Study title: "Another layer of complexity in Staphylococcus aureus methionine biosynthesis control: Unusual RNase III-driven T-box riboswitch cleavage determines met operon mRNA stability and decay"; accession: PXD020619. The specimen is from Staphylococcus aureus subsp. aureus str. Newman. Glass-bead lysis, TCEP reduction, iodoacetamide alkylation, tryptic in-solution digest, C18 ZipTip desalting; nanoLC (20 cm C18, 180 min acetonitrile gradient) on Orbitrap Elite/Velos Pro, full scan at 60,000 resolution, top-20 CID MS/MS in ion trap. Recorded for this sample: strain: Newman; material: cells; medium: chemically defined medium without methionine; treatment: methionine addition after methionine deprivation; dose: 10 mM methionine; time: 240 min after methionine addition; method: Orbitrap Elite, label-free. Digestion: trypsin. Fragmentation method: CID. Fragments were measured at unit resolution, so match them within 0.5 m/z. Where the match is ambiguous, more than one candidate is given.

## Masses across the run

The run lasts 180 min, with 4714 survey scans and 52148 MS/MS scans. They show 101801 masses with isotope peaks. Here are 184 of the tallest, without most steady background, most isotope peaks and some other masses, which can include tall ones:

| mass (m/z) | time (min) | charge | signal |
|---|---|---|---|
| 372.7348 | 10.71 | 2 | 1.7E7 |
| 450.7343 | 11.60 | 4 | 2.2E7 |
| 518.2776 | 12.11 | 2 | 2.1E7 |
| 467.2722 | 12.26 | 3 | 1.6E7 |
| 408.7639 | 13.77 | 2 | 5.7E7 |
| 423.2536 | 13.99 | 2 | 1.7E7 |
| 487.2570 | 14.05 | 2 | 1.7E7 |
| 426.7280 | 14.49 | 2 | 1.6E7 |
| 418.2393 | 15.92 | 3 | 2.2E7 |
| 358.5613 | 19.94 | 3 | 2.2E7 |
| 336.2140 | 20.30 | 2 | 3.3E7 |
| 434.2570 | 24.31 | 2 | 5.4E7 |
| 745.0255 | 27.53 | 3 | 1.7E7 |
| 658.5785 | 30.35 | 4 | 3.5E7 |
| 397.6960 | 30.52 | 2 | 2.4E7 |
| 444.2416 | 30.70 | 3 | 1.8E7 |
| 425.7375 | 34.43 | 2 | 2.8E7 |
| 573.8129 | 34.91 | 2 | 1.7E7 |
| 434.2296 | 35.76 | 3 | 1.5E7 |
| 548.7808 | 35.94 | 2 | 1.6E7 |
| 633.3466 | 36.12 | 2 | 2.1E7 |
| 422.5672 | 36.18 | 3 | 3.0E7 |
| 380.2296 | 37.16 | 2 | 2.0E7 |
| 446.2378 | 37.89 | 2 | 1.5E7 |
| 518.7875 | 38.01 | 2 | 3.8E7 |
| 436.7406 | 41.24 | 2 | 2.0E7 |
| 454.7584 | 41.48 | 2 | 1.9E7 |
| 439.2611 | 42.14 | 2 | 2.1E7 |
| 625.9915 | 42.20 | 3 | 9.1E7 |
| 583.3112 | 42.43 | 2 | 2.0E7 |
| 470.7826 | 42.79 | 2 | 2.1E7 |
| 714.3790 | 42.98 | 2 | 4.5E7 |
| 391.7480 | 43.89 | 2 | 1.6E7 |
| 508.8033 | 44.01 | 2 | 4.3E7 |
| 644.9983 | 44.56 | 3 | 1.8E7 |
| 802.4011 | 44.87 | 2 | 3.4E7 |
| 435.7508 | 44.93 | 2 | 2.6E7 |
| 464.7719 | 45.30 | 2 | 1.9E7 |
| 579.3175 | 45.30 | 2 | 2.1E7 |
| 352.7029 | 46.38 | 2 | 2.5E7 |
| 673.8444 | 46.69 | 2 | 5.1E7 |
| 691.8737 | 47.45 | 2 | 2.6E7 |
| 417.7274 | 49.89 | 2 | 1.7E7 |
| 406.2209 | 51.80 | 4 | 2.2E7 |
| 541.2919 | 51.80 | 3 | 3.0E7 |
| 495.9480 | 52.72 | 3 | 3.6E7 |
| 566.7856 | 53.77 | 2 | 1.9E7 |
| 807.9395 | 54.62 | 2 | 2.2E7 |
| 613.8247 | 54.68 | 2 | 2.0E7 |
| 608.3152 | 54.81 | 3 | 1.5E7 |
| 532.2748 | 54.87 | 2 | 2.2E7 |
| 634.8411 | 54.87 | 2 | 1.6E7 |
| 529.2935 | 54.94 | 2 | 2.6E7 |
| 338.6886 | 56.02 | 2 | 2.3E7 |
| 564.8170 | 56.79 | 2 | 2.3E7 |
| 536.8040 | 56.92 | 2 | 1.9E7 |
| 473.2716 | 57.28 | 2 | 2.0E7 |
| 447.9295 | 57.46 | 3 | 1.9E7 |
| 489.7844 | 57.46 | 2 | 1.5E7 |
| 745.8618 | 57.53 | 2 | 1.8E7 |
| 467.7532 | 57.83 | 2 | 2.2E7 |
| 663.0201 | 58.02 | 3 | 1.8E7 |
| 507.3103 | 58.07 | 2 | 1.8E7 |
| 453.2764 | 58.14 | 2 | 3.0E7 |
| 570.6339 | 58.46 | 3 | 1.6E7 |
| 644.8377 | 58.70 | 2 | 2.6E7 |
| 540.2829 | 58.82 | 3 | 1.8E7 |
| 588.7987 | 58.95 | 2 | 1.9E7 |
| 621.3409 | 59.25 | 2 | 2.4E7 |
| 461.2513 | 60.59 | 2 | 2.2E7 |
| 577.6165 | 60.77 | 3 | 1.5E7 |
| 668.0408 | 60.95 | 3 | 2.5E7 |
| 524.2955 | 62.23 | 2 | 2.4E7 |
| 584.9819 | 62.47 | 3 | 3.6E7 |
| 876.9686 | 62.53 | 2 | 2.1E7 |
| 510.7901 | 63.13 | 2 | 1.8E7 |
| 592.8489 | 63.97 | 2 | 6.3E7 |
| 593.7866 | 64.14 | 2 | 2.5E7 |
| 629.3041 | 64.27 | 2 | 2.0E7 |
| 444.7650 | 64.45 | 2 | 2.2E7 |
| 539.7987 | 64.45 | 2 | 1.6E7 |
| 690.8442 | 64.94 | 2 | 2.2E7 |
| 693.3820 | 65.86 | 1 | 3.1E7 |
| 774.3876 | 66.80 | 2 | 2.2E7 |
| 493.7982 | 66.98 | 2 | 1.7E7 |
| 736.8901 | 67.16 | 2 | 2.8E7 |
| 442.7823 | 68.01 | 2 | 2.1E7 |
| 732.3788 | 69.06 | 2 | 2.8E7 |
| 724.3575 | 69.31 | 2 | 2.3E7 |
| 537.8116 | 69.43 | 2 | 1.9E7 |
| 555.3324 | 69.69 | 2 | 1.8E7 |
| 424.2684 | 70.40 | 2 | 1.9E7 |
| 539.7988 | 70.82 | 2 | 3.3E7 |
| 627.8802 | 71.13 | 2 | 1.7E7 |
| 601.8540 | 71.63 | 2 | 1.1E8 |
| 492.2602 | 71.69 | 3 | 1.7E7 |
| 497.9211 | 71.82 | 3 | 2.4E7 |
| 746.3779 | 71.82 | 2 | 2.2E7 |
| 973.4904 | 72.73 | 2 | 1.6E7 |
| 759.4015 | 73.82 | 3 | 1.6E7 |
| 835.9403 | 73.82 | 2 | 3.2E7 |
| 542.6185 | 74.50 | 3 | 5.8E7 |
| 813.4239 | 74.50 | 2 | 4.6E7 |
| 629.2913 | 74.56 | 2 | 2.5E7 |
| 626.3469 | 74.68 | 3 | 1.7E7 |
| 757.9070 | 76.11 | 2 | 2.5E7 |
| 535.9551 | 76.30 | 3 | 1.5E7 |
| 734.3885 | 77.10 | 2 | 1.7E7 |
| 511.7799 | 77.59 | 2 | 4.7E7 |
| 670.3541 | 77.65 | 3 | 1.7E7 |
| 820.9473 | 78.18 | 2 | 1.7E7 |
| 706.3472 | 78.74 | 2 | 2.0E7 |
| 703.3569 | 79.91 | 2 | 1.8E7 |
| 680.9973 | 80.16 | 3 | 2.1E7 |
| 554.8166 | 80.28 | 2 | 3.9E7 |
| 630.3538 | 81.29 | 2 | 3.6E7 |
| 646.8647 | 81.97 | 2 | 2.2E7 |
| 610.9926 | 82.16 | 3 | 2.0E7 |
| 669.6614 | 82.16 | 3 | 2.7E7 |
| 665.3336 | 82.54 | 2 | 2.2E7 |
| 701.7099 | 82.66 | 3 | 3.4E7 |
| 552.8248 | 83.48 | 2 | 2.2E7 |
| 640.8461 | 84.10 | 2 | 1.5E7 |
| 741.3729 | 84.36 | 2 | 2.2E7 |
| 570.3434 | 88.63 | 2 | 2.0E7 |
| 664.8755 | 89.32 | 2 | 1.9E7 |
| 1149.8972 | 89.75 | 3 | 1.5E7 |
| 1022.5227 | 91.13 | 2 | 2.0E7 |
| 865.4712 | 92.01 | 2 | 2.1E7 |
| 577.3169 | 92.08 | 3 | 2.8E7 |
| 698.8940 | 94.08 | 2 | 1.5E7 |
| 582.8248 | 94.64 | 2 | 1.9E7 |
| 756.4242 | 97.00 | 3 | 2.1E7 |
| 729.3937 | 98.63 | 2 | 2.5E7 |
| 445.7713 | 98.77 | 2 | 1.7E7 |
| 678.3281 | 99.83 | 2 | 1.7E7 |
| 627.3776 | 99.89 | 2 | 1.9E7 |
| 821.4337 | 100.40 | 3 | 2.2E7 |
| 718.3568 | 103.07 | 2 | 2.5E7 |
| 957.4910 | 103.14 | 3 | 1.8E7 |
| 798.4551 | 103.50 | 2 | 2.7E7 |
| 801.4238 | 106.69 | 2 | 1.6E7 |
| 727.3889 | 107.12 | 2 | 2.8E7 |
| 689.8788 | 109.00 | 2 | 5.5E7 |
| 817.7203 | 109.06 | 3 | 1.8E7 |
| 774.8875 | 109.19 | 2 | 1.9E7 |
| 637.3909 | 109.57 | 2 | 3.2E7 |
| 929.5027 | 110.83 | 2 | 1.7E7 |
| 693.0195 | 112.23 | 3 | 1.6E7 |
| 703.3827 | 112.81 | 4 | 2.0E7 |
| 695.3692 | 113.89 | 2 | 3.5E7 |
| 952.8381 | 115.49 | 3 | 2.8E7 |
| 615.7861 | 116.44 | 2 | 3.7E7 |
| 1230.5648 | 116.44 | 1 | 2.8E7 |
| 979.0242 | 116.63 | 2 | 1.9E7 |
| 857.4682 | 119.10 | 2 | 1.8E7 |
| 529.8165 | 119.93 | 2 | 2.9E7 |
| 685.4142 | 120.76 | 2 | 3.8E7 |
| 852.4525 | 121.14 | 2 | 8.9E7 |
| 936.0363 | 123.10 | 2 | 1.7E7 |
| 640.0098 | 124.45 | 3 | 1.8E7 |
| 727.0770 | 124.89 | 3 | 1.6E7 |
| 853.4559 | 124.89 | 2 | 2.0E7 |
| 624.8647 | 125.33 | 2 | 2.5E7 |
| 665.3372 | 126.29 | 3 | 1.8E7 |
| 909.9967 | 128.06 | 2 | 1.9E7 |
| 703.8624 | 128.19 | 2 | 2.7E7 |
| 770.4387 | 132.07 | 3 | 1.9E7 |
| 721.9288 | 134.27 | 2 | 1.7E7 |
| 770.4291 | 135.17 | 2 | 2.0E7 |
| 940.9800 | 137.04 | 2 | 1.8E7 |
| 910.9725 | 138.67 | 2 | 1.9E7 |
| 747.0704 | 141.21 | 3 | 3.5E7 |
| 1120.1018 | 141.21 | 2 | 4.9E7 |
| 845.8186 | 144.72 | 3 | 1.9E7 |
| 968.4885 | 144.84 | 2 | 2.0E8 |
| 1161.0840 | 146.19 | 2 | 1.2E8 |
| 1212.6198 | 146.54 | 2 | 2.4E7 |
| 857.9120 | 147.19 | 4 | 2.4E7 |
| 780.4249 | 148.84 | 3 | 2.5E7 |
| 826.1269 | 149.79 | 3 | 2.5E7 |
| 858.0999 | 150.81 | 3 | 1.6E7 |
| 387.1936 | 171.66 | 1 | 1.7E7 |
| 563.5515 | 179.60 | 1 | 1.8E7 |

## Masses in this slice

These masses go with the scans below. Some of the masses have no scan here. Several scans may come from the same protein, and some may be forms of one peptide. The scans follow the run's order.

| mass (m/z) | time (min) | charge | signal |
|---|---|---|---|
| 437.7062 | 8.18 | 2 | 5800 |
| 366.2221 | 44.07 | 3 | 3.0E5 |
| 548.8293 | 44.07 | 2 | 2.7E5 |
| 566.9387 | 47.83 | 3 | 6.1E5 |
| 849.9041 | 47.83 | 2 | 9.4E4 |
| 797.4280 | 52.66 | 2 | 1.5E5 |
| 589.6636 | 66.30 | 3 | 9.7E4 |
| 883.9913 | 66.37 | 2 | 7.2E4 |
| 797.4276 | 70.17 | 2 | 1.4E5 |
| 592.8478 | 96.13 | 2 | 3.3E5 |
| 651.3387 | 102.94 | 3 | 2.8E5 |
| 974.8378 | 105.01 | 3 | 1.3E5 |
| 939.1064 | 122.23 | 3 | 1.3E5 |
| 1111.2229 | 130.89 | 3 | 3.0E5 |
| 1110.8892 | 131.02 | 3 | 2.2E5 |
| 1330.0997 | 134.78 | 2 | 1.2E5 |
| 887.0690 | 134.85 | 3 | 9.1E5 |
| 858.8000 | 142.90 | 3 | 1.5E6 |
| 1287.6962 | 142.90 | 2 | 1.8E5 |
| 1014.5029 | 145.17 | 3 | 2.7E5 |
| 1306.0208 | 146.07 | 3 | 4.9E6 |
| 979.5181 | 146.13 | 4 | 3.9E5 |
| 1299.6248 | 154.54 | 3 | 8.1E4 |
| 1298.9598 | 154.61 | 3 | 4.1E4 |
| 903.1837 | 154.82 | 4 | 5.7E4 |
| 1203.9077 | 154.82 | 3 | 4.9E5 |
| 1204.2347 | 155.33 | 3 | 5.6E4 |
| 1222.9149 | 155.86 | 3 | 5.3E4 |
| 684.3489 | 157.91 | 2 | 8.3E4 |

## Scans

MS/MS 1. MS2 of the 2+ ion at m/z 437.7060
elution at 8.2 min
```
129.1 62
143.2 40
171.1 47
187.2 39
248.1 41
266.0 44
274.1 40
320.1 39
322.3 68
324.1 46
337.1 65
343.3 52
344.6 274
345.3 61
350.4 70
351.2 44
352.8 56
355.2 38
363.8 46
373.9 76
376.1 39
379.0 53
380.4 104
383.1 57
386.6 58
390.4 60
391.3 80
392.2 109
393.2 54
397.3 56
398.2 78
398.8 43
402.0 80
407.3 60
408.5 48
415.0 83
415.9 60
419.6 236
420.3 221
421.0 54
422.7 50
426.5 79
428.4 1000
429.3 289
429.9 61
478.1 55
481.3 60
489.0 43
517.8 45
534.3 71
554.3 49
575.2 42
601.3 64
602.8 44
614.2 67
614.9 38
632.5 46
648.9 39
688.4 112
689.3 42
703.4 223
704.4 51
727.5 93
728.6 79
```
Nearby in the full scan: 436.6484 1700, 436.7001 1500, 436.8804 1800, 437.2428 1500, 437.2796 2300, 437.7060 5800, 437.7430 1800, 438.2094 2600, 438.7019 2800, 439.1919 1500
Annotated peaks: y6 at 688.4 | y6^2 at 344.6 | y7^2 +A at 380.4 | b2 +DA at 187.2 | b3 +S at 274.1 | b5 +GP at 428.4 | b5 iso1 at 429.3 | y6 iso1 at 689.3
First choice: DASGPYHK
Conf.: 50%
Next best: something unlisted [50%]

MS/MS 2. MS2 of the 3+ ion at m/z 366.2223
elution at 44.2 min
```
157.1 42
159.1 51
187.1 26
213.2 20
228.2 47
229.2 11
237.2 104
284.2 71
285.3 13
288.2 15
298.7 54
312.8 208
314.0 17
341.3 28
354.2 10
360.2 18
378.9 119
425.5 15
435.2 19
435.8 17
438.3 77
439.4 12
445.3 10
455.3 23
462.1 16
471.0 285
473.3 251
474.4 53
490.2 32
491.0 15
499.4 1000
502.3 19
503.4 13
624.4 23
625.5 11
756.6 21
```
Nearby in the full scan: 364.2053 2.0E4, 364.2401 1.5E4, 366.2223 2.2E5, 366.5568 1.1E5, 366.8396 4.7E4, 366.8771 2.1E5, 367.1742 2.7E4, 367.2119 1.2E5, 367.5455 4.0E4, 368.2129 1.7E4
Annotated peaks: y4 at 473.3 | y4^2 at 237.2 | y6 +PW at 756.6 | y6^2 at 378.9 | y8^2 +AL at 471.0 | y9^2 +G at 499.4 | b2 +VG at 157.1 | b3 +A at 228.2 | b4 +L at 341.3 | b5 +P at 438.3 | b6 +W at 624.4 | b6^2 at 312.8 | y4-H2O at 455.3 | immonium W at 159.1 | b5 iso1 at 439.4 | y4 iso1 at 474.4 | b6 iso1 at 625.5
First choice: VGALPWPTKK
Conf.: 99%

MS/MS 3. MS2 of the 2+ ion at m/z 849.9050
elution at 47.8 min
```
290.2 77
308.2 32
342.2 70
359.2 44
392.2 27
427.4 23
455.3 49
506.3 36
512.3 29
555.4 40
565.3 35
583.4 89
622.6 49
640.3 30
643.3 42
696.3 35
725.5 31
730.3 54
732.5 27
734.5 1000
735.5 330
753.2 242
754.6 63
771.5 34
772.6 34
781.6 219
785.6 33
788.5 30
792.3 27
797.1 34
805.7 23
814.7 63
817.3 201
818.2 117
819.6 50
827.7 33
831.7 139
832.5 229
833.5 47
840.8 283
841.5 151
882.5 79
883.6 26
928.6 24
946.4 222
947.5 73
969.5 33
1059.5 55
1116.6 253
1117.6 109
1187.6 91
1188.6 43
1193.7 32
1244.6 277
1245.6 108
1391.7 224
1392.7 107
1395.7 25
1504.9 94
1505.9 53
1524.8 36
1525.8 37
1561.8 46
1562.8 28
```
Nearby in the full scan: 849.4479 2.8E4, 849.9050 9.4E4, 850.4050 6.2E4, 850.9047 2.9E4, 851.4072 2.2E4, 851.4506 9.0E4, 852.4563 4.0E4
Annotated peaks: y4 at 506.3 | y5 +H at 643.3 | y6 +S at 730.3 | y7 +S at 817.3 | y8 +E at 946.4 | y9 +I at 1059.5 | y10 +G at 1116.6 | y11 +A at 1187.6 | y12 +G at 1244.6 | y13 +F at 1391.7 | y13^2 at 696.3 | y14 +L at 1504.9 | y14^2 at 753.2 | y15 +G at 1561.8 | y15^2 at 781.6 | b3 +HGL at 308.2 | b4 +F at 455.3 | b5 +G at 512.3 | b6 +A at 583.4 | b7 +G at 640.3 | b9 +IE at 882.5 | b10 +S at 969.5 | b12 +SH at 1193.7 | b14 +AM at 1395.7 | b15 +E at 1524.8 | y8-H2O at 928.6 | b3-H2O at 290.2 | b6-H2O at 565.3 | a4 at 427.4 | a6 at 555.4 | a8 at 725.5 | precursor-H2O^2 at 840.8 | y7 iso1 at 818.2 | b9 iso1 at 883.6 | y8 iso1 at 947.5 | y10 iso1 at 1117.6 | y11 iso1 at 1188.6 | y12 iso1 at 1245.6 | y13 iso1 at 1392.7 | y14 iso1 at 1505.9 | b15 iso1 at 1525.8 | y15 iso1 at 1562.8
First choice: HGLFGAGIESSHAMER
Conf.: 99%

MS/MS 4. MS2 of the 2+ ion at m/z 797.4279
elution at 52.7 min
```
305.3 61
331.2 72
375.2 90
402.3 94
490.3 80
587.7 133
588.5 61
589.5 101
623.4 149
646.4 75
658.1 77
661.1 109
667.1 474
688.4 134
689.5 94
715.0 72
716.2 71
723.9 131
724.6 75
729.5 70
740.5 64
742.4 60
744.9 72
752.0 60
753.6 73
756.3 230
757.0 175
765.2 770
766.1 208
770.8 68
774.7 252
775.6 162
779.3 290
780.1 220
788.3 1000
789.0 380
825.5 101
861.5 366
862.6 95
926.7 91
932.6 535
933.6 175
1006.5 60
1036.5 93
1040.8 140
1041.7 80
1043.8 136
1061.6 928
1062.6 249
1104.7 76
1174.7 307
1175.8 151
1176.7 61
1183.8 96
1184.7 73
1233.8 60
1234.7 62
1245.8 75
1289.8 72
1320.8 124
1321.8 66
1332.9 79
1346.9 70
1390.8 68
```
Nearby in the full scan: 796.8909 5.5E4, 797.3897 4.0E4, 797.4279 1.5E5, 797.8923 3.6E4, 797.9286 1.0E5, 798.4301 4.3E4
Annotated peaks: y4 at 490.3 | y5 +V at 589.5 | y6 +K[Carbamidomethyl] at 774.7 | y7 +S at 861.5 | y8 +A at 932.6 | y9 +E at 1061.6 | y10 +I at 1174.7 | y11 +A at 1245.8 | y11^2 at 623.4 | y12 +S at 1332.9 | y12^2 at 667.1 | y13^2 +N at 723.9 | b10 at 1104.7 | b11 +E at 1233.8 | b12 +L at 1346.9 | y13-H2O^2 at 715.0 | b3-H2O at 331.2 | b4-H2O at 402.3 | precursor-H2O^2 at 788.3 | y6 iso1 at 775.6 | y7 iso1 at 862.6 | y8 iso1 at 933.6 | y9 iso1 at 1062.6 | y10 iso1 at 1175.8
First choice: FNSAIEASK[Carbamidomethyl]VELTK
Conf.: 65%
Next best: something unlisted [35%]

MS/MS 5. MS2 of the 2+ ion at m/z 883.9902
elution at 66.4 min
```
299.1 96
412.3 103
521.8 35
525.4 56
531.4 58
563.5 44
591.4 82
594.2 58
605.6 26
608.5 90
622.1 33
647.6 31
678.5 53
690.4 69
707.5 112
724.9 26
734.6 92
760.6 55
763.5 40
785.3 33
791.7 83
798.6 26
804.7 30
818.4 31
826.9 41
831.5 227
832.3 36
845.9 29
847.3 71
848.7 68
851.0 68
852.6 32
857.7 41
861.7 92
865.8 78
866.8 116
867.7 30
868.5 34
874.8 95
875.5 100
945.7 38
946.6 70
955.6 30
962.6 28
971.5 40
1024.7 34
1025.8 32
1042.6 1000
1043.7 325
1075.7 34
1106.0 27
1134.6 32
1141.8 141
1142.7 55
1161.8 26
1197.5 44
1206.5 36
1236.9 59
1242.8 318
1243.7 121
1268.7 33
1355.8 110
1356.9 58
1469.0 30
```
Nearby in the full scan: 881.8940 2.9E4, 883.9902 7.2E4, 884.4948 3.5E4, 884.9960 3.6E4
Annotated peaks: y4 at 531.4 | y6 +ND at 760.6 | y8 +GK at 945.7 | y9 +P at 1042.6 | y9^2 at 521.8 | y10 +V at 1141.8 | y11 +T at 1242.8 | y11^2 at 622.1 | y12 +I at 1355.8 | y12^2 at 678.5 | y13 +L at 1469.0 | y14^2 +L at 791.7 | b3 +[Carbamidomethyl]-GAL at 299.1 | b4 +L at 412.3 | b5 +I at 525.4 | b12 at 1236.9 | y9-H2O at 1024.7 | b6-H2O at 608.5 | b7-H2O at 707.5 | b8-H2O at 804.7 | b9-H2O at 861.7 | precursor-H2O^2 at 874.8 | y9 iso1 at 1043.7 | y10 iso1 at 1142.7 | y11 iso1 at 1243.7 | y12 iso1 at 1356.9
First choice: [Carbamidomethyl]-GALLITVPGKNDEVQR
Conf.: 85%
Next best: something unlisted [15%]

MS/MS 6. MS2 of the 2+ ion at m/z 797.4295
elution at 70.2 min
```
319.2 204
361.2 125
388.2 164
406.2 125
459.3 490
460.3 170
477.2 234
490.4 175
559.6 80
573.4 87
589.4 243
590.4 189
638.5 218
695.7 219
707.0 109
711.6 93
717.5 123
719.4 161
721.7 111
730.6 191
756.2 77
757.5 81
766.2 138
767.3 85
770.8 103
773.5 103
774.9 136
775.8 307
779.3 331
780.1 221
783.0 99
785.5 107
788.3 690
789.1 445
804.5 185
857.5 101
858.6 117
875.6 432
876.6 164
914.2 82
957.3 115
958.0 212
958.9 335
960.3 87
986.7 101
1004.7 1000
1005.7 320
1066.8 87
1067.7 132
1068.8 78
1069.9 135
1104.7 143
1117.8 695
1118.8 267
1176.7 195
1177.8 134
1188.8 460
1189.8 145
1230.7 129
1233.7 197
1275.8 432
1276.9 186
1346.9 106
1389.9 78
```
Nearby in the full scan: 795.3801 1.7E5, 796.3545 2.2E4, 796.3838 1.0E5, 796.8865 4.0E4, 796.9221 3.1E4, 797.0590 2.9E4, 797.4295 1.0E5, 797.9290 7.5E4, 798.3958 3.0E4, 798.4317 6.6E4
Annotated peaks: y3 +LTK at 361.2 | y4 +E at 490.4 | y5 +V at 589.4 | y6 +K at 717.5 | y7 +S at 804.5 | y8 +A at 875.6 | y9 +E at 1004.7 | y10 +I at 1117.8 | y10^2 at 559.6 | y11 +A at 1188.8 | y12 +S at 1275.8 | y12^2 at 638.5 | y13 +N at 1389.9 | y13^2 at 695.7 | b2 +[Carbamidomethyl]-FN at 319.2 | b3 +S at 406.2 | b4 +A at 477.2 | b5 +I at 590.4 | b6 +E at 719.4 | b10 at 1104.7 | b11 +E at 1233.7 | b12 +L at 1346.9 | y8-NH3 at 858.6 | b3-H2O at 388.2 | b4-H2O at 459.3 | b5-NH3 at 573.4 | b7-NH3 at 773.5 | precursor-H2O^2 at 788.3 | y8 iso1 at 876.6 | y9 iso1 at 1005.7 | y10 iso1 at 1118.8 | y11 iso1 at 1189.8 | y12 iso1 at 1276.9
First choice: [Carbamidomethyl]-FNSAIEASKVELTK
Conf.: 85%
Next best: something unlisted [15%]

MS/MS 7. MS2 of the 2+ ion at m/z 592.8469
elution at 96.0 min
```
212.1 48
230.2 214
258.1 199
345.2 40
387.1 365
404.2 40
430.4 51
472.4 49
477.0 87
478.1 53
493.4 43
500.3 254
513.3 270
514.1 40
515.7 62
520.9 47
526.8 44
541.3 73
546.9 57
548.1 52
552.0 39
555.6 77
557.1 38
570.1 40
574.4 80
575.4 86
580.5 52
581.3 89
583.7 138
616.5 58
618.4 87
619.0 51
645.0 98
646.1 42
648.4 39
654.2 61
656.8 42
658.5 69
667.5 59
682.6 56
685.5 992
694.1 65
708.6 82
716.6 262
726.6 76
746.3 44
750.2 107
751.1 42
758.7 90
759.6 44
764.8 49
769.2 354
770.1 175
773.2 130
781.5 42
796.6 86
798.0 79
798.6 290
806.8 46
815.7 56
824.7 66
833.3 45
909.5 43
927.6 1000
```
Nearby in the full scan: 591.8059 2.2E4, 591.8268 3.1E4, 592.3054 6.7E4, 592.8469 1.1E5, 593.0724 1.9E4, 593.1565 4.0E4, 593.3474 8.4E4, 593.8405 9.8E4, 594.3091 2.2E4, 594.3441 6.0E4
Annotated peaks: y4 at 404.2 | y7 +PAI at 685.5 | y8 +I at 798.6 | y9 +E at 927.6 | y10^2 +L at 520.9 | b2 +[Carbamidomethyl]-SL at 258.1 | b3 +E at 387.1 | b4 +I at 500.3 | y7-H2O at 667.5 | a4 at 472.4 | a2 or y2-H2O at 230.2
First choice: [Carbamidomethyl]-SLEIPAIVGTK
Conf.: 75%
Next best: something unlisted [25%]

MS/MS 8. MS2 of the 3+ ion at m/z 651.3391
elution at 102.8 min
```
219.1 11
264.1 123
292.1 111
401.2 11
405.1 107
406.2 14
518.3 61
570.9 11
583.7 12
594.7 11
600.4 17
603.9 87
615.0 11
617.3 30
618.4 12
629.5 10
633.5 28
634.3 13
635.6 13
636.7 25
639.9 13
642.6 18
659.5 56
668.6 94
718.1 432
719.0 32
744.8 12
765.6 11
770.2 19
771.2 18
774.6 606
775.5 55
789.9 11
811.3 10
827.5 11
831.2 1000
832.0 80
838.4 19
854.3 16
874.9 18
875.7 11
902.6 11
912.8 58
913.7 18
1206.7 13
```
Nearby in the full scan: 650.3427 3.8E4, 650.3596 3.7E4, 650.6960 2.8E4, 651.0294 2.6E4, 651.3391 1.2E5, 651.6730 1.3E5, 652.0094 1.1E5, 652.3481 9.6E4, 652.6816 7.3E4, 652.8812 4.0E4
Annotated peaks: y5 at 633.5 | y10^2 at 603.9 | y11^2 +E at 668.6 | y13^2 +LV at 774.6 | y14^2 +L at 831.2 | y15^2 +Y at 912.8 | b2 +[Carbamidomethyl]-AY at 292.1 | b3 +L at 405.1 | b5 +LV at 617.3 | y11-H2O^2 at 659.5 | a2 at 264.1 | y12^2 or b12^2 at 718.1 | b3 iso1 at 406.2 | b5 iso1 at 618.4 | y5 iso1 at 634.3
First choice: [Carbamidomethyl]-AYLLVEPDLTFDKNEK
Conf.: 35%
Next best: something unlisted [65%]

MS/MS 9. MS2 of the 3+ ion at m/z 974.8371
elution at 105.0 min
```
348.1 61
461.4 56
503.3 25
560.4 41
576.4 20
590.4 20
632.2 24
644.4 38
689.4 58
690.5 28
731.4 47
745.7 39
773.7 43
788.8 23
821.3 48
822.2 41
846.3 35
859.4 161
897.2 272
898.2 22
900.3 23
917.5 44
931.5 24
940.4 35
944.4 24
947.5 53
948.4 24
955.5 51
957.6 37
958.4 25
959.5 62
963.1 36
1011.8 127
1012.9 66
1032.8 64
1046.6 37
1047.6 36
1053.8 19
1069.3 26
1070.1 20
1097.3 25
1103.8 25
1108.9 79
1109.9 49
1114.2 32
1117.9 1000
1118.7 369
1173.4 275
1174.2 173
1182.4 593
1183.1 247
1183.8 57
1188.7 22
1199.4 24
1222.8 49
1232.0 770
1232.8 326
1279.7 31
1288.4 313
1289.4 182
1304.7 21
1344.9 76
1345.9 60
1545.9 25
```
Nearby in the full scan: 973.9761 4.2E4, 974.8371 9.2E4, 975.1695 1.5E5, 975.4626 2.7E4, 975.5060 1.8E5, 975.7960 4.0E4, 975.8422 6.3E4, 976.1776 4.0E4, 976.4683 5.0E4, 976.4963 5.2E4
Annotated peaks: y5 at 503.3 | y7 +VE at 731.4 | y8 +D at 846.3 | y9 +T at 947.5 | y10 +V at 1046.6 | y14 at 1545.9 | y14^2 at 773.7 | y18^2 at 1011.8 | y19^2 +D at 1069.3 | y20^2 +P at 1117.9 | y21^2 +E at 1182.4 | y22^2 +V at 1232.0 | y23^2 +L at 1288.4 | y23^3 at 859.4 | y24^3 +L at 897.2 | b3 +AYL at 348.1 | b4 +L at 461.4 | b5 +V at 560.4 | b6 +E at 689.4 | y21-H2O^2 or y21-NH3^2 at 1173.4 | b6 iso1 at 690.5 | y9 iso1 at 948.4
First choice: AYLLVEPDLTFDKNEKVTDVEGEVAK
Conf.: 99%

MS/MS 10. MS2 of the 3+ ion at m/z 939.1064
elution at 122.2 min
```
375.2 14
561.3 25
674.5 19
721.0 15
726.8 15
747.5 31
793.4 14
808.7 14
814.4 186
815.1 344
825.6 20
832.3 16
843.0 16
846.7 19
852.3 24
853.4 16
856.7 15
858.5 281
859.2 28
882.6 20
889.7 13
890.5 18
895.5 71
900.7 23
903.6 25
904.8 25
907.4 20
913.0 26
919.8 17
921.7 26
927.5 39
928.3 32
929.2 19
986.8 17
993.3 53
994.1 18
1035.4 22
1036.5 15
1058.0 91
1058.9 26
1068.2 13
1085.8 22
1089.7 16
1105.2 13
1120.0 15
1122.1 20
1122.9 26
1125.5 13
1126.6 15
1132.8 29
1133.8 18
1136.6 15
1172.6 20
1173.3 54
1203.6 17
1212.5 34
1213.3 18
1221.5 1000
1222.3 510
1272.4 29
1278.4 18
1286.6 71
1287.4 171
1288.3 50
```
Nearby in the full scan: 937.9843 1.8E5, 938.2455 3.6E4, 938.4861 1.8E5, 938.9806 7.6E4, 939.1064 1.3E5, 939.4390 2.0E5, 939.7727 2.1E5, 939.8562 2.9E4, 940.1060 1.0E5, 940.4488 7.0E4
Annotated peaks: y17^2 at 993.3 | y18^2 +E at 1058.0 | y19^2 +E at 1122.1 | y21^2 +PT at 1221.5 | y22^2 +M at 1286.6 | y22^3 at 858.5 | y21^3 or b7-NH3 at 814.4
First choice: DQMPTEEEQFEAYKEVLEAMGGKR
Conf.: 90%

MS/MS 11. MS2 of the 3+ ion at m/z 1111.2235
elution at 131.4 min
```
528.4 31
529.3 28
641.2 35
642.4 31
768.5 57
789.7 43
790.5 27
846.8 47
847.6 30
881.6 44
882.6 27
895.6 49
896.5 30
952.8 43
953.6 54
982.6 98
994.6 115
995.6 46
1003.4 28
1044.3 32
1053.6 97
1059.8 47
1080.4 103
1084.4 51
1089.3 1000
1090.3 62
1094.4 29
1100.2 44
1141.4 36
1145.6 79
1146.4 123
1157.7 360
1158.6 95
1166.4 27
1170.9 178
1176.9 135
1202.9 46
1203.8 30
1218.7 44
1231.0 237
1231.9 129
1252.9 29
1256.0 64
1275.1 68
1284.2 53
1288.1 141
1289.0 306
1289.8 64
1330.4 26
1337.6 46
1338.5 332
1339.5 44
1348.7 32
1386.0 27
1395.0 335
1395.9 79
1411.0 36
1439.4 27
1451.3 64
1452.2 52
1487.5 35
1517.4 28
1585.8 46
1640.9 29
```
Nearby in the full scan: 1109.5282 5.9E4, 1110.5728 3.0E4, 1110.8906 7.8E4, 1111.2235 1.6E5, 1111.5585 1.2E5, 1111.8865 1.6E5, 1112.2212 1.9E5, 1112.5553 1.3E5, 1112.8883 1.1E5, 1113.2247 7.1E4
Annotated peaks: y20^2 at 1145.6 | y22^2 +GL at 1231.0 | y23^2 +D at 1288.1 | y24^2 +V at 1337.6 | y19-NH3^2 at 1080.4
First choice: QGDMIIVDGLNGDVIVNPTEDELIAYQ[Deamidated]DKR
Conf.: 35%
Next best: QGDMIIVDGLN[Deamidated]GDVIVNPTEDELIAYQDKR [30%]; QGDMIIVDGLNGDVIVN[Deamidated]PTEDELIAYQDKR [15%]; something unlisted [20%]

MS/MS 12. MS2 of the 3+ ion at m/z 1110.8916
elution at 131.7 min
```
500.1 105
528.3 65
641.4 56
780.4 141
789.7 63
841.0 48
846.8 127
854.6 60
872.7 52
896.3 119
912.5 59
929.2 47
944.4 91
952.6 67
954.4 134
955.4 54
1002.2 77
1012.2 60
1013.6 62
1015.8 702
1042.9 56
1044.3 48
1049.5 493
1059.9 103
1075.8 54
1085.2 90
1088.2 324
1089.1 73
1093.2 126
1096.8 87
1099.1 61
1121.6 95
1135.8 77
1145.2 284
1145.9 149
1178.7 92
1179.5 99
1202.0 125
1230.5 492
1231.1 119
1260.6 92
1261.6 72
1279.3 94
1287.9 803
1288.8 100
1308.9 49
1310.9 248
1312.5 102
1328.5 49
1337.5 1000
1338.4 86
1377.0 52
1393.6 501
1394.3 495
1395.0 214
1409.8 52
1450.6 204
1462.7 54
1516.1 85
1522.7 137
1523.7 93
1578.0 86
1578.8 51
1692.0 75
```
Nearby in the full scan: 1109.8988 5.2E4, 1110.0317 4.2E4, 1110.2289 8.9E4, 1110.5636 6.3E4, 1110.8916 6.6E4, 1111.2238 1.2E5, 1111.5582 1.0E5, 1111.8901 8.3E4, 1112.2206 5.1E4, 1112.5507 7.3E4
Annotated peaks: y6 at 780.4 | y9 +ELI at 1135.8 | y13 at 1578.0 | y14 +N at 1692.0 | y14^2 at 846.8 | y15^2 +V at 896.3 | y16^2 +I at 952.6 | y17^2 +V at 1002.2 | y18^2 +D at 1059.9 | y19^2 +G at 1088.2 | y20^2 +N at 1145.2 | y21^2 +L at 1202.0 | y22^2 +G at 1230.5 | y23^2 +D at 1287.9 | y24^2 +V at 1337.5 | y26^2 +II at 1450.6 | y27^2 +M at 1516.1 | y28^3 +D at 1049.5 | y12-H2O at 1462.7 | b6-NH3 at 641.4 | b8-H2O at 854.6 | b9-NH3 at 912.5 | b15-H2O at 1522.7 | y25^2 or b26^2 at 1393.6 | b15-H2O iso1 at 1523.7
First choice: QGDMIIVDGLNGDVIVNPTEDELIAYQDKR
Conf.: 99%

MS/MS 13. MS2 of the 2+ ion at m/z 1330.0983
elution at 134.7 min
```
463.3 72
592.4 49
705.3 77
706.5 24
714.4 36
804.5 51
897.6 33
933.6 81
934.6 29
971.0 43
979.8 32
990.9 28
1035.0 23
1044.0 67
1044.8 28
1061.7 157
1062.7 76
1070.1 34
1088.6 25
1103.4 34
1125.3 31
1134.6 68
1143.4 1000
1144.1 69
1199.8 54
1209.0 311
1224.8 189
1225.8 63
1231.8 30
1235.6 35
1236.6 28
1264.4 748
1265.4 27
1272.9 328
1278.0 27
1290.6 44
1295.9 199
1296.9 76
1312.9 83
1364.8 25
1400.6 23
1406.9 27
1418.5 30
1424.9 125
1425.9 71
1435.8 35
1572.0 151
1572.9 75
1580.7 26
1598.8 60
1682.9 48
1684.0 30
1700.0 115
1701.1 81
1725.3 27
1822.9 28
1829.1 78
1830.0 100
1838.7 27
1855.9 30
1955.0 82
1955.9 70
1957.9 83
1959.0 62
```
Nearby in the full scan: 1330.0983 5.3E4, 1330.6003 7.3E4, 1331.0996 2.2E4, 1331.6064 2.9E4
Compared with scan 10, this peptide measures about 156.12 Da lighter. Shifted by that mass, divided by the ion's charge: scan 10's y18^2 to 979.8 (y17^2 here), y21^2 to 1143.4 (y20^2 here), y22^2 to 1209.0 (y21^2 here).
Annotated peaks: y5 at 463.3 | y6 +E at 592.4 | y7 +L at 705.3 | y8 +V at 804.5 | y9 +E at 933.6 | y10 +K at 1061.7 | y11 +Y at 1224.8 | y12 +A at 1295.9 | y13 +E at 1424.9 | y14 +F at 1572.0 | y15 +Q at 1700.0 | y16 +E at 1829.1 | y17 +E at 1957.9 | y17^2 at 979.8 | y20^2 +PTE at 1143.4 | y21^2 +M at 1209.0 | y22^2 +Q at 1272.9 | b9 at 1088.6 | b10 +F at 1235.6 | b11 +E at 1364.8 | b12 +A at 1435.8 | b13 +Y at 1598.8 | b15 +KE at 1855.9 | b16 +V at 1955.0 | y13-H2O at 1406.9 | y15-NH3 at 1682.9 | b13-H2O at 1580.7 | y7 iso1 at 706.5 | y9 iso1 at 934.6 | y10 iso1 at 1062.7 | y11 iso1 at 1225.8 | b10 iso1 at 1236.6 | y12 iso1 at 1296.9 | y13 iso1 at 1425.9 | y14 iso1 at 1572.9 | y15-NH3 iso1 at 1684.0 | y15 iso1 at 1701.1 | y16 iso1 at 1830.0 | b16 iso1 at 1955.9 | y17 iso1 at 1959.0
First choice: DQMPTEEEQFEAYKEVLEAMGGK
Conf.: 99%

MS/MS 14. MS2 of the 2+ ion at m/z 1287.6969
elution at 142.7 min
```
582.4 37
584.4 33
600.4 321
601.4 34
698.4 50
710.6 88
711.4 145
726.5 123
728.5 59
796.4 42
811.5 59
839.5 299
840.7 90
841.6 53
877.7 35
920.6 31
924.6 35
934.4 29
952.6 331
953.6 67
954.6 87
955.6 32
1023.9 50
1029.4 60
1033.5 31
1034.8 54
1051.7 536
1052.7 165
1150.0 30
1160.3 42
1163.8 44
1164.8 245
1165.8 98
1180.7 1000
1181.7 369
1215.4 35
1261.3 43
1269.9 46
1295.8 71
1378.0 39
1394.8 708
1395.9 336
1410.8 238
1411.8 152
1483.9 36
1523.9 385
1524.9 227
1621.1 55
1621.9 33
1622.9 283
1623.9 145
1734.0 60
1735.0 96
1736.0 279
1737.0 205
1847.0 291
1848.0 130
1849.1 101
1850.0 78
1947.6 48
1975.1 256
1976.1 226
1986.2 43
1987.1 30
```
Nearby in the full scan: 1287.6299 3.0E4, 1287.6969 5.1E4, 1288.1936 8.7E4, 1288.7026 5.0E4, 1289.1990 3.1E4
Annotated peaks: y5 at 600.4 | y6 +Q at 728.5 | y7 +I at 841.6 | y8 +L at 954.6 | y10 +PE at 1180.7 | y11 +D at 1295.8 | y12 +D at 1410.8 | y13 +L at 1523.9 | y14 +V at 1622.9 | y15 +L at 1736.0 | y17 +HL at 1986.2 | y18^2 +A at 1029.4 | y20^2 +FD at 1160.3 | b7 at 726.5 | b8 +L at 839.5 | b9 +L at 952.6 | b10 +V at 1051.7 | b11 +L at 1164.8 | b13 +DD at 1394.8 | b15 +PE at 1621.1 | b16 +L at 1734.0 | b17 +I at 1847.0 | b18 +Q at 1975.1 | y5-H2O at 582.4 | y6-NH3 at 711.4 | y10-NH3 at 1163.8 | b9-H2O at 934.4 | b10-H2O at 1033.5 | a7 at 698.4 | a8 at 811.5 | a9 at 924.6 | y5 iso1 at 601.4 | b9 iso1 at 953.6 | y8 iso1 at 955.6 | b10 iso1 at 1052.7 | b11 iso1 at 1165.8 | y10 iso1 at 1181.7 | b13 iso1 at 1395.9 | y12 iso1 at 1411.8 | y13 iso1 at 1524.9 | b15 iso1 at 1621.9 | y14 iso1 at 1623.9 | y15 iso1 at 1737.0 | b17 iso1 at 1848.0 | b18 iso1 at 1976.1 | y17 iso1 at 1987.1
First choice: AAIFDAHLLVLDDPELIQPIQDK
Conf.: 99%

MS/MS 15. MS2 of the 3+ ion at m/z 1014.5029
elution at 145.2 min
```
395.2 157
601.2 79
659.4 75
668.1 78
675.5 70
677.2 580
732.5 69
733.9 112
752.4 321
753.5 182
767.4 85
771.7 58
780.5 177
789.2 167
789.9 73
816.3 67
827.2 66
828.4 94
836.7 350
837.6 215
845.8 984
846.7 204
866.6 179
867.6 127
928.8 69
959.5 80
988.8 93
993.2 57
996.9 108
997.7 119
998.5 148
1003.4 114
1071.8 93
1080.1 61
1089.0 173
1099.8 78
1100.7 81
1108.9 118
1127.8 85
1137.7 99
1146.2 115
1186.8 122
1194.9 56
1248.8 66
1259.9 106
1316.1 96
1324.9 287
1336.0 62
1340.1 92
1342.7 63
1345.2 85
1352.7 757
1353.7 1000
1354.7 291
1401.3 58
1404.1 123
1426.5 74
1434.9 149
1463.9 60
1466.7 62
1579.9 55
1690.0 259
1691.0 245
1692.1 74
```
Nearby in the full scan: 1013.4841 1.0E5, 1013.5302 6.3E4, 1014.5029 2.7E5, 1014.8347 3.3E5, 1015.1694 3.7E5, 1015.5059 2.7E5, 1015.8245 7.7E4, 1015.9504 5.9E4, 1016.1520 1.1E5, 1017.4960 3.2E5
Annotated peaks: none
First choice: no confident match

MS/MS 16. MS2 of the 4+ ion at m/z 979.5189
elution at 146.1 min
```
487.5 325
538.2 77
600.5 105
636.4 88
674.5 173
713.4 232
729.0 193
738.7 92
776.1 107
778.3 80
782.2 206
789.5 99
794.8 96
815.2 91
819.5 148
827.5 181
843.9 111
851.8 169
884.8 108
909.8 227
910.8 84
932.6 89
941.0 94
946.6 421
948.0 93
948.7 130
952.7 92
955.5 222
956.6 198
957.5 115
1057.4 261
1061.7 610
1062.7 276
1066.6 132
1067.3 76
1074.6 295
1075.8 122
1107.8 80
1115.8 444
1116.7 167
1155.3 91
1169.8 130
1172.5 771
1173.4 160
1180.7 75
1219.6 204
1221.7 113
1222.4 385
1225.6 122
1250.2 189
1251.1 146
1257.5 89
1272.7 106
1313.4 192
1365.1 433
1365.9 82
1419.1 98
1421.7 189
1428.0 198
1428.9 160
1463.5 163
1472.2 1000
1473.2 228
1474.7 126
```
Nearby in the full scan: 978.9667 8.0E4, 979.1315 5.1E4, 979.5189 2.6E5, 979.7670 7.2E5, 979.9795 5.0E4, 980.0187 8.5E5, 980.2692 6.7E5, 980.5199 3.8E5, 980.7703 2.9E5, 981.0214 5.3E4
Annotated peaks: y6 at 674.5 | y7 +D at 789.5 | y9^2 +PS at 487.5 | y10 +T at 1074.6 | y10^2 at 538.2 | y27^2 at 1428.0 | b8 at 819.5 | b9 +E at 948.7 | b10 +L at 1061.7 | b12 +PN at 1272.7 | b14^2 +PS at 729.0 | b15^2 +M at 794.8 | b21^2 at 1115.8 | b22^2 +I at 1172.5 | b24^2 +VG at 1250.2 | b26^2 +ND at 1365.1 | b27^2 +L at 1421.7 | b28^2 +T at 1472.2 | y9-H2O at 955.5 | y11-H2O at 1169.8 | b10 iso1 at 1062.7 | y10 iso1 at 1075.8
First choice: VLSHILGVELPNPSMIDESVVIVGNDLTPSDTAQLNK
Conf.: 90%

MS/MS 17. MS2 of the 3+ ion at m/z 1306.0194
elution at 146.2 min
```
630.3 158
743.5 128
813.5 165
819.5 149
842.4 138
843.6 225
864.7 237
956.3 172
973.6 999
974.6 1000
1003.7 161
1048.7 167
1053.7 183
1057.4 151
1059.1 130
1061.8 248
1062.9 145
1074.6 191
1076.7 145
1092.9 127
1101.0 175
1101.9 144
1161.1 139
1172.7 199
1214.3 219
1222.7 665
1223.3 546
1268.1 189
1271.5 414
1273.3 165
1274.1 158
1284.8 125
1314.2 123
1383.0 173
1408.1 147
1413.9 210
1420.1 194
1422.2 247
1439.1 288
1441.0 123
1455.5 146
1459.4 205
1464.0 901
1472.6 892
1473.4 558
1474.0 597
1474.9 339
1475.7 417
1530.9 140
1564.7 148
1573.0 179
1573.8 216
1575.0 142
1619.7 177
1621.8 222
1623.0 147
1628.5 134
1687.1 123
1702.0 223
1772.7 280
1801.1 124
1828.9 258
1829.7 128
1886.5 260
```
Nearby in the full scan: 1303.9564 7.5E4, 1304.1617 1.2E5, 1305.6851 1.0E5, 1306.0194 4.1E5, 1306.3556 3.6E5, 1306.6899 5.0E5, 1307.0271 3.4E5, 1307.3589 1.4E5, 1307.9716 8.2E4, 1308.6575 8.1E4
Compared with scan 16, this peptide measures about 0.99 Da heavier. The peaks in common include scan 16's b8, b10, b22^2, b27^2, b28^2 and y10.
Annotated peaks: y9 at 973.6 | y10 +T at 1074.6 | y14 at 1474.0 | y15 +V at 1573.0 | y16^2 +I at 843.6 | y24^2 at 1274.1 | b8 at 819.5 | b10 +EL at 1061.8 | b16 at 1702.0 | b22^2 at 1172.7 | b23^2 +V at 1222.7 | b27^2 at 1422.2 | b28^2 +T at 1472.6 | b30^2 +PS at 1564.7 | b31^2 +D at 1621.8 | y12-H2O at 1284.8 | b10 iso1 at 1062.9 | y14 iso1 at 1474.9 | y15 iso1 at 1573.8
First choice: VLSHILGVELPN[Deamidated]PSMIDESVVIVGNDLTPSDTAQLNK
Conf.: 65%
Next best: something unlisted [35%]

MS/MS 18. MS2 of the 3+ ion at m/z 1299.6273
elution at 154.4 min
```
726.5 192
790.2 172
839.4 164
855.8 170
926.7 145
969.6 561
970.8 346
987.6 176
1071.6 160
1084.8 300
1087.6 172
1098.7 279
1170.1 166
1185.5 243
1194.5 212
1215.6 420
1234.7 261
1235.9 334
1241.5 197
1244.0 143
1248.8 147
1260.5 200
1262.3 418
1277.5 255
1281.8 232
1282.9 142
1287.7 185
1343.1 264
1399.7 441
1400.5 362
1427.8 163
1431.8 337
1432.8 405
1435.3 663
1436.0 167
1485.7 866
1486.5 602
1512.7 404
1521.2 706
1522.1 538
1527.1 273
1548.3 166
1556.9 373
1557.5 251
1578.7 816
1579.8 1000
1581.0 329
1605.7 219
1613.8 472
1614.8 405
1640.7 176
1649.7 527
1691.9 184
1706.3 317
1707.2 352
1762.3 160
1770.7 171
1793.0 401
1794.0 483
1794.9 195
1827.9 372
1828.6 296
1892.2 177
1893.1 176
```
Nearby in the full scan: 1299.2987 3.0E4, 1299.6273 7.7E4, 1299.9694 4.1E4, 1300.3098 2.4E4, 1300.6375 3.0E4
Annotated peaks: y5 at 726.5 | y11 at 1432.8 | y12 +F at 1579.8 | y14 +TI at 1794.0 | y17^2 +QFV at 1084.8 | y22^2 at 1343.1 | y23^2 +L at 1399.7 | y24^2 +A at 1435.3 | y25^2 +T at 1485.7 | y27^2 +AA at 1556.9 | y28^2 +N at 1613.8 | y29^2 +A at 1649.7 | y30^2 +N at 1706.3 | y32^2 +NE at 1827.9 | y33^2 +K at 1892.2 | b9 at 926.7 | b11 +TA at 1098.7 | b14 +LTD at 1427.8 | b15 +V at 1527.1 | b33^3 at 1241.5 | b8 or y6 at 855.8 | y26^2 or b28^2 at 1521.2 | y12 iso1 at 1581.0 | y14 iso1 at 1794.9
First choice: IKNENANAATALTDVTTQFVTIFESMDN[Deamidated]EYMKER as its M+1 isotope
Conf.: 50%
Next best: IKNENANAATALTDVTTQ[Deamidated]FVTIFESMDNEYMKER as its M+1 isotope [40%]

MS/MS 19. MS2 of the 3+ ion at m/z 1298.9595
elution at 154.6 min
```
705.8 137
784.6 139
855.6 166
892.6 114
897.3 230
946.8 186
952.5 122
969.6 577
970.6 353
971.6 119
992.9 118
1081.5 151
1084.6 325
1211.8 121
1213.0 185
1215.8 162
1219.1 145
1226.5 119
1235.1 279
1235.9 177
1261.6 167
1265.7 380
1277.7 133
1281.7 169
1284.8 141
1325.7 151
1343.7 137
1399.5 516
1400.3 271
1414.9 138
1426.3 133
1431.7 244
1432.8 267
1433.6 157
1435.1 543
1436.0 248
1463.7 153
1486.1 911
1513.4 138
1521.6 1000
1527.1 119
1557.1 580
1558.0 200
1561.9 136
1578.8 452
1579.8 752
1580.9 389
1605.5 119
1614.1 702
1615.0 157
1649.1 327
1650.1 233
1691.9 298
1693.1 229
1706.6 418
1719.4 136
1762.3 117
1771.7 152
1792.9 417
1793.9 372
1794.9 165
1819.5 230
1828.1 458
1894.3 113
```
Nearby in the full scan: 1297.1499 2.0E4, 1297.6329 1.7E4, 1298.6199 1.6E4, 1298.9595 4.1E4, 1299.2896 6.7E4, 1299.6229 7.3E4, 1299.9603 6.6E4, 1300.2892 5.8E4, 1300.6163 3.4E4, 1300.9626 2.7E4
Annotated peaks: y7 at 969.6 | y8 +D at 1084.6 | y11 +ESM at 1431.7 | y12 +F at 1578.8 | y13 +I at 1691.9 | y14 +T at 1792.9 | y15^2 +V at 946.8 | y23^2 at 1399.5 | y24^2 +A at 1435.1 | y29^2 at 1649.1 | y33^3 at 1261.6 | b7 at 784.6 | b12 at 1211.8 | b27^2 at 1463.7 | b11-NH3 at 1081.5 | a13 at 1284.8 | y6 or b8 at 855.6 | y7 iso1 at 970.6 | y11 iso1 at 1432.8 | y13 iso1 at 1693.1 | y14 iso1 at 1793.9
First choice: IKNENANAATALTDVTTQFVTIFESMDNEYMKER
Conf.: 90%

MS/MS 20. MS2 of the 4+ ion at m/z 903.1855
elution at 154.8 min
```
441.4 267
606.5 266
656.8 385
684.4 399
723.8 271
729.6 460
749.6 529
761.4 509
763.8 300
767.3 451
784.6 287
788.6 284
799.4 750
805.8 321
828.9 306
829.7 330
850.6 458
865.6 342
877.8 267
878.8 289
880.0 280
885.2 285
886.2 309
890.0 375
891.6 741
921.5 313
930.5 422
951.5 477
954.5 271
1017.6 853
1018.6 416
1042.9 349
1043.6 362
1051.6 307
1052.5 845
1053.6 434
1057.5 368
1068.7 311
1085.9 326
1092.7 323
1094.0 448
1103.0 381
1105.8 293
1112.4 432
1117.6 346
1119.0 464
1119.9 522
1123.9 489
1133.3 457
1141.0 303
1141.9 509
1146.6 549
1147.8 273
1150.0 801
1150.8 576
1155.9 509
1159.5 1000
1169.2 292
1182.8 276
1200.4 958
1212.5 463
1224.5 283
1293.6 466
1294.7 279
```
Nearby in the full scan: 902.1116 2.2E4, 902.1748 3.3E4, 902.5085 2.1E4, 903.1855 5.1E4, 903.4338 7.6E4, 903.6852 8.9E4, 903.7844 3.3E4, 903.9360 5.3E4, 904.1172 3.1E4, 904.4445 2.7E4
Relative to scan 19, this peptide measures about 285.14 Da lighter. The peaks in common include scan 19's b7. Moved by the same mass: that scan's y7 to 684.4 (y5 here), y8 to 799.4 (y6 here), y11 to 1146.6 (y9 here), y12 to 1293.6 (y10 here).
Annotated peaks: y3 +YMK at 441.4 | y5 +NE at 684.4 | y6 +D at 799.4 | y7 +M at 930.5 | y8 +S at 1017.6 | y9 +E at 1146.6 | y10 +F at 1293.6 | y14^2 at 877.8 | y17^2 +TTQ at 1042.9 | y19^2 +DV at 1150.0 | y20^2 +T at 1200.4 | b7 at 784.6 | b12^2 at 606.5 | b20^2 at 1052.5 | b21^2 +T at 1103.0 | b22^2 +I at 1159.5 | y8 iso1 at 1018.6
First choice: IKNENANAATALTDVTTQFVTIFESMDNEYMK
Conf.: 90%

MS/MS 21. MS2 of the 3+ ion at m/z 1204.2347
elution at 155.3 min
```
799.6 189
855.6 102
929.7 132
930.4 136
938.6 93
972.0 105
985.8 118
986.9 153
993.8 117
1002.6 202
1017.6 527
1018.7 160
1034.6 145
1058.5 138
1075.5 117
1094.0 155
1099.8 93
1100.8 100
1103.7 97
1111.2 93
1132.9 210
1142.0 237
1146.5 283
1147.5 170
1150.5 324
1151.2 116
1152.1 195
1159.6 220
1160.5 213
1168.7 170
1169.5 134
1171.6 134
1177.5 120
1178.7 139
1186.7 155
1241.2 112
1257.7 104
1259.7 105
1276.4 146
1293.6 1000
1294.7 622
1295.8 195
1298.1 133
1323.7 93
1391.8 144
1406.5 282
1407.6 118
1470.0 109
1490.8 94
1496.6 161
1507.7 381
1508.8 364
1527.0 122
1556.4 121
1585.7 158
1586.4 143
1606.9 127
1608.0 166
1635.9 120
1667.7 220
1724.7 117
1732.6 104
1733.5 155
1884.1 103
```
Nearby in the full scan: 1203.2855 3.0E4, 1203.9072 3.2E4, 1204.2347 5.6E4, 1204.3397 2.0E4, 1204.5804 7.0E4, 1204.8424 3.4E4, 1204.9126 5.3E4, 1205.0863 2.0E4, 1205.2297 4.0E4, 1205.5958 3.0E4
Annotated peaks: y6 at 799.6 | y7 +M at 930.4 | y8 +S at 1017.6 | y9 +E at 1146.5 | y10 +F at 1293.6 | y11 +I at 1406.5 | y12 +T at 1507.7 | y13 +V at 1606.9 | y19^2 at 1150.5 | b8 at 855.6 | b15 at 1527.0 | b18^2 +TTQ[Deamidated] at 929.7 | b22^2 at 1159.6 | b24^2 +FE at 1298.1 | b29^2 at 1585.7 | b30^2 +Y at 1667.7 | y12-NH3 at 1490.8 | y8 iso1 at 1018.7 | y9 iso1 at 1147.5 | y10 iso1 at 1294.7 | y11 iso1 at 1407.6 | y12 iso1 at 1508.8
First choice: IKNENANAATALTDVTTQ[Deamidated]FVTIFESMDNEYMK
Conf.: 20%
Next best: IKNENAN[Deamidated]AATALTDVTTQFVTIFESMDNEYMK [20%]; IKNEN[Deamidated]ANAATALTDVTTQFVTIFESMDNEYMK [20%]; IKN[Deamidated]ENANAATALTDVTTQFVTIFESMDNEYMK [20%]; something unlisted [20%]

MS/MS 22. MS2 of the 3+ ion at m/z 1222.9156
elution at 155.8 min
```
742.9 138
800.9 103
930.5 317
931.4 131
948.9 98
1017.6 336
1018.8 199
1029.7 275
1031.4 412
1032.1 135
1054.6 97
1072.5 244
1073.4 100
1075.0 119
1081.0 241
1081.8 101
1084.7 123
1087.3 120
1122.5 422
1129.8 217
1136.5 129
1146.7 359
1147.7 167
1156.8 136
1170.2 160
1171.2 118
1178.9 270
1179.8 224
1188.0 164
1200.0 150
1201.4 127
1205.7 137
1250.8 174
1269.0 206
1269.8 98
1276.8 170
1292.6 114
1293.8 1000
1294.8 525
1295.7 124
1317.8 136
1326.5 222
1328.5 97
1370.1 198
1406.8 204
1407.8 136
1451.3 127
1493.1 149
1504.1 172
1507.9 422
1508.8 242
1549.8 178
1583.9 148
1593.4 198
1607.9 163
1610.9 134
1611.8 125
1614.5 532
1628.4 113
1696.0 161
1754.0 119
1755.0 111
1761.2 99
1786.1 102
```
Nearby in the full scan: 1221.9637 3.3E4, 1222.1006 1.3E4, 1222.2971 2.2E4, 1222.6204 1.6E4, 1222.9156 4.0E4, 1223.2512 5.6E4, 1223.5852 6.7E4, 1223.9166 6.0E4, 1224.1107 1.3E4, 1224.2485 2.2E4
Annotated peaks: none
First choice: no reliable match

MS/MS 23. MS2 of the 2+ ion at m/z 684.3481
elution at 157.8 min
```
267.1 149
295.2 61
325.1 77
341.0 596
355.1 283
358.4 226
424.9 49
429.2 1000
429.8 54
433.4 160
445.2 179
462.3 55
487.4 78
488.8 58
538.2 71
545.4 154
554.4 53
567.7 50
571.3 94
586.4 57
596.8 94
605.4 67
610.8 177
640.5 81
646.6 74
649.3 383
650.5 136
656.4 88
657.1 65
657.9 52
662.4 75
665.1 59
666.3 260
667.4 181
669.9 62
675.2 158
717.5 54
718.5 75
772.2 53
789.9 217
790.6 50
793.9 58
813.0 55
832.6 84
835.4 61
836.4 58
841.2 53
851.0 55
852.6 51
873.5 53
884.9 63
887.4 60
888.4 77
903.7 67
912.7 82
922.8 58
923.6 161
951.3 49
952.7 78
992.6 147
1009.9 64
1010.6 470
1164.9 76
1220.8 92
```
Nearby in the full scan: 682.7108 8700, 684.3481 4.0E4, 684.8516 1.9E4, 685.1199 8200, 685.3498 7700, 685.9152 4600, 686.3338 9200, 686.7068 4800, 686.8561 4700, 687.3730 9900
Annotated peaks: y3 +PIE at 358.4 | y4 +S at 445.2 | y6 +C[Carbamidomethyl]L at 718.5 | y8 +AY at 952.7 | b4 at 487.4 | b5 +Y at 650.5 | b7 +C[Carbamidomethyl]L at 923.6 | b8 +S at 1010.6 | b10 +PI at 1220.8 | b8-H2O at 992.6 | precursor-H2O^2 at 675.2
First choice: [Delta:H(2)C(2)]-LLYAYC[Carbamidomethyl]LSPIE
Conf.: 75%
Next best: something unlisted [25%]

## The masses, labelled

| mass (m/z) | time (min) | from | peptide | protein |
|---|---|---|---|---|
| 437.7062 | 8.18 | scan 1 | DASGPYHK (only a guess) | Uncharacterized protein (A0A0H3K8J2), if the peptide is right |
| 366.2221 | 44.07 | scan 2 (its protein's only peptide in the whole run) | VGALPWPTKK | lgt (rests on one peptide) |
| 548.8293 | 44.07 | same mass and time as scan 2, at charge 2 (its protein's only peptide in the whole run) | VGALPWPTKK | lgt (rests on one peptide) |
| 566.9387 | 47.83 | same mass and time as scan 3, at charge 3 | HGLFGAGIESSHAMER | Uncharacterized protein (A0A0H3K8J2) |
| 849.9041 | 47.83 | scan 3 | HGLFGAGIESSHAMER | Uncharacterized protein (A0A0H3K8J2) |
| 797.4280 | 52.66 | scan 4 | FNSAIEASK[Carbamidomethyl]VELTK (uncertain) | ptsI, if the peptide is right |
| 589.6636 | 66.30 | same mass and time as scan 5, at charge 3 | [Carbamidomethyl]-GALLITVPGKNDEVQR | Uncharacterized protein (A0A0H3K8J2) |
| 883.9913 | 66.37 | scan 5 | [Carbamidomethyl]-GALLITVPGKNDEVQR | Uncharacterized protein (A0A0H3K8J2) |
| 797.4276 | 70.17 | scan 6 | [Carbamidomethyl]-FNSAIEASKVELTK | ptsI |
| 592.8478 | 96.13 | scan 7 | [Carbamidomethyl]-SLEIPAIVGTK (uncertain) | ptsI, if the peptide is right |
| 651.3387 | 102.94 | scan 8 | [Carbamidomethyl]-AYLLVEPDLTFDKNEK (only a guess) | ptsI, if the peptide is right |
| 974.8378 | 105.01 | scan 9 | AYLLVEPDLTFDKNEKVTDVEGEVAK | ptsI |
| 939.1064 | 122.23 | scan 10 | DQMPTEEEQFEAYKEVLEAMGGKR | ptsI |
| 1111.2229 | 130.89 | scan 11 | QGDMIIVDGLNGDVIVNPTEDELIAYQ[Deamidated]DKR (only a guess) | ptsI, if the peptide is right |
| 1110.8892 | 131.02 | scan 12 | QGDMIIVDGLNGDVIVNPTEDELIAYQDKR | ptsI |
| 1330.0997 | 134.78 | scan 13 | DQMPTEEEQFEAYKEVLEAMGGK | ptsI |
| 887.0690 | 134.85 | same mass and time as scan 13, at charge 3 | DQMPTEEEQFEAYKEVLEAMGGK | ptsI |
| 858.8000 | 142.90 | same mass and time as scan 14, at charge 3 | AAIFDAHLLVLDDPELIQPIQDK | ptsI |
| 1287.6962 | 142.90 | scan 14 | AAIFDAHLLVLDDPELIQPIQDK | ptsI |
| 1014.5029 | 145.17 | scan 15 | not assigned | - |
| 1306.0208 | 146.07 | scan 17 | VLSHILGVELPN[Deamidated]PSMIDESVVIVGNDLTPSDTAQLNK (uncertain) | ptsI, if the peptide is right |
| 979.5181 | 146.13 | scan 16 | VLSHILGVELPNPSMIDESVVIVGNDLTPSDTAQLNK | ptsI |
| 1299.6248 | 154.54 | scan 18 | IKNENANAATALTDVTTQFVTIFESMDN[Deamidated]EYMKER as its M+1 isotope (uncertain) | ptsI |
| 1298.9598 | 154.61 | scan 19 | IKNENANAATALTDVTTQFVTIFESMDNEYMKER | ptsI |
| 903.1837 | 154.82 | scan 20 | IKNENANAATALTDVTTQFVTIFESMDNEYMK | ptsI |
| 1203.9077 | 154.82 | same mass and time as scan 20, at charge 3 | IKNENANAATALTDVTTQFVTIFESMDNEYMK | ptsI |
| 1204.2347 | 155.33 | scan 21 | IKNENANAATALTDVTTQ[Deamidated]FVTIFESMDNEYMK (site uncertain) | ptsI |
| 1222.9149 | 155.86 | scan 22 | not assigned | - |
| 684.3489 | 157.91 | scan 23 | [Delta:H(2)C(2)]-LLYAYC[Carbamidomethyl]LSPIE (uncertain) | Uncharacterized protein (A0A0H3K8J2), if the peptide is right |

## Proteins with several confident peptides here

- Scans 3 and 5: 2 peptides of Uncharacterized protein (NWMN_1278, A0A0H3K8J2). These scans cover residues 45-60 and 306-321 of its 343 residues. Scans 1 and 23 may belong here too.
- Scans 6, 9, 10, 12, 13, 14, 16, 18, 19, 20 and 21: 9 peptides of Phosphoenolpyruvate-protein phosphotransferase (ptsI, P51183). These scans cover residues 19-58, 72-128, 139-175, 216-245 and 307-330 of its 572 residues. Scans 4, 7, 8, 11 and 17 may belong here too.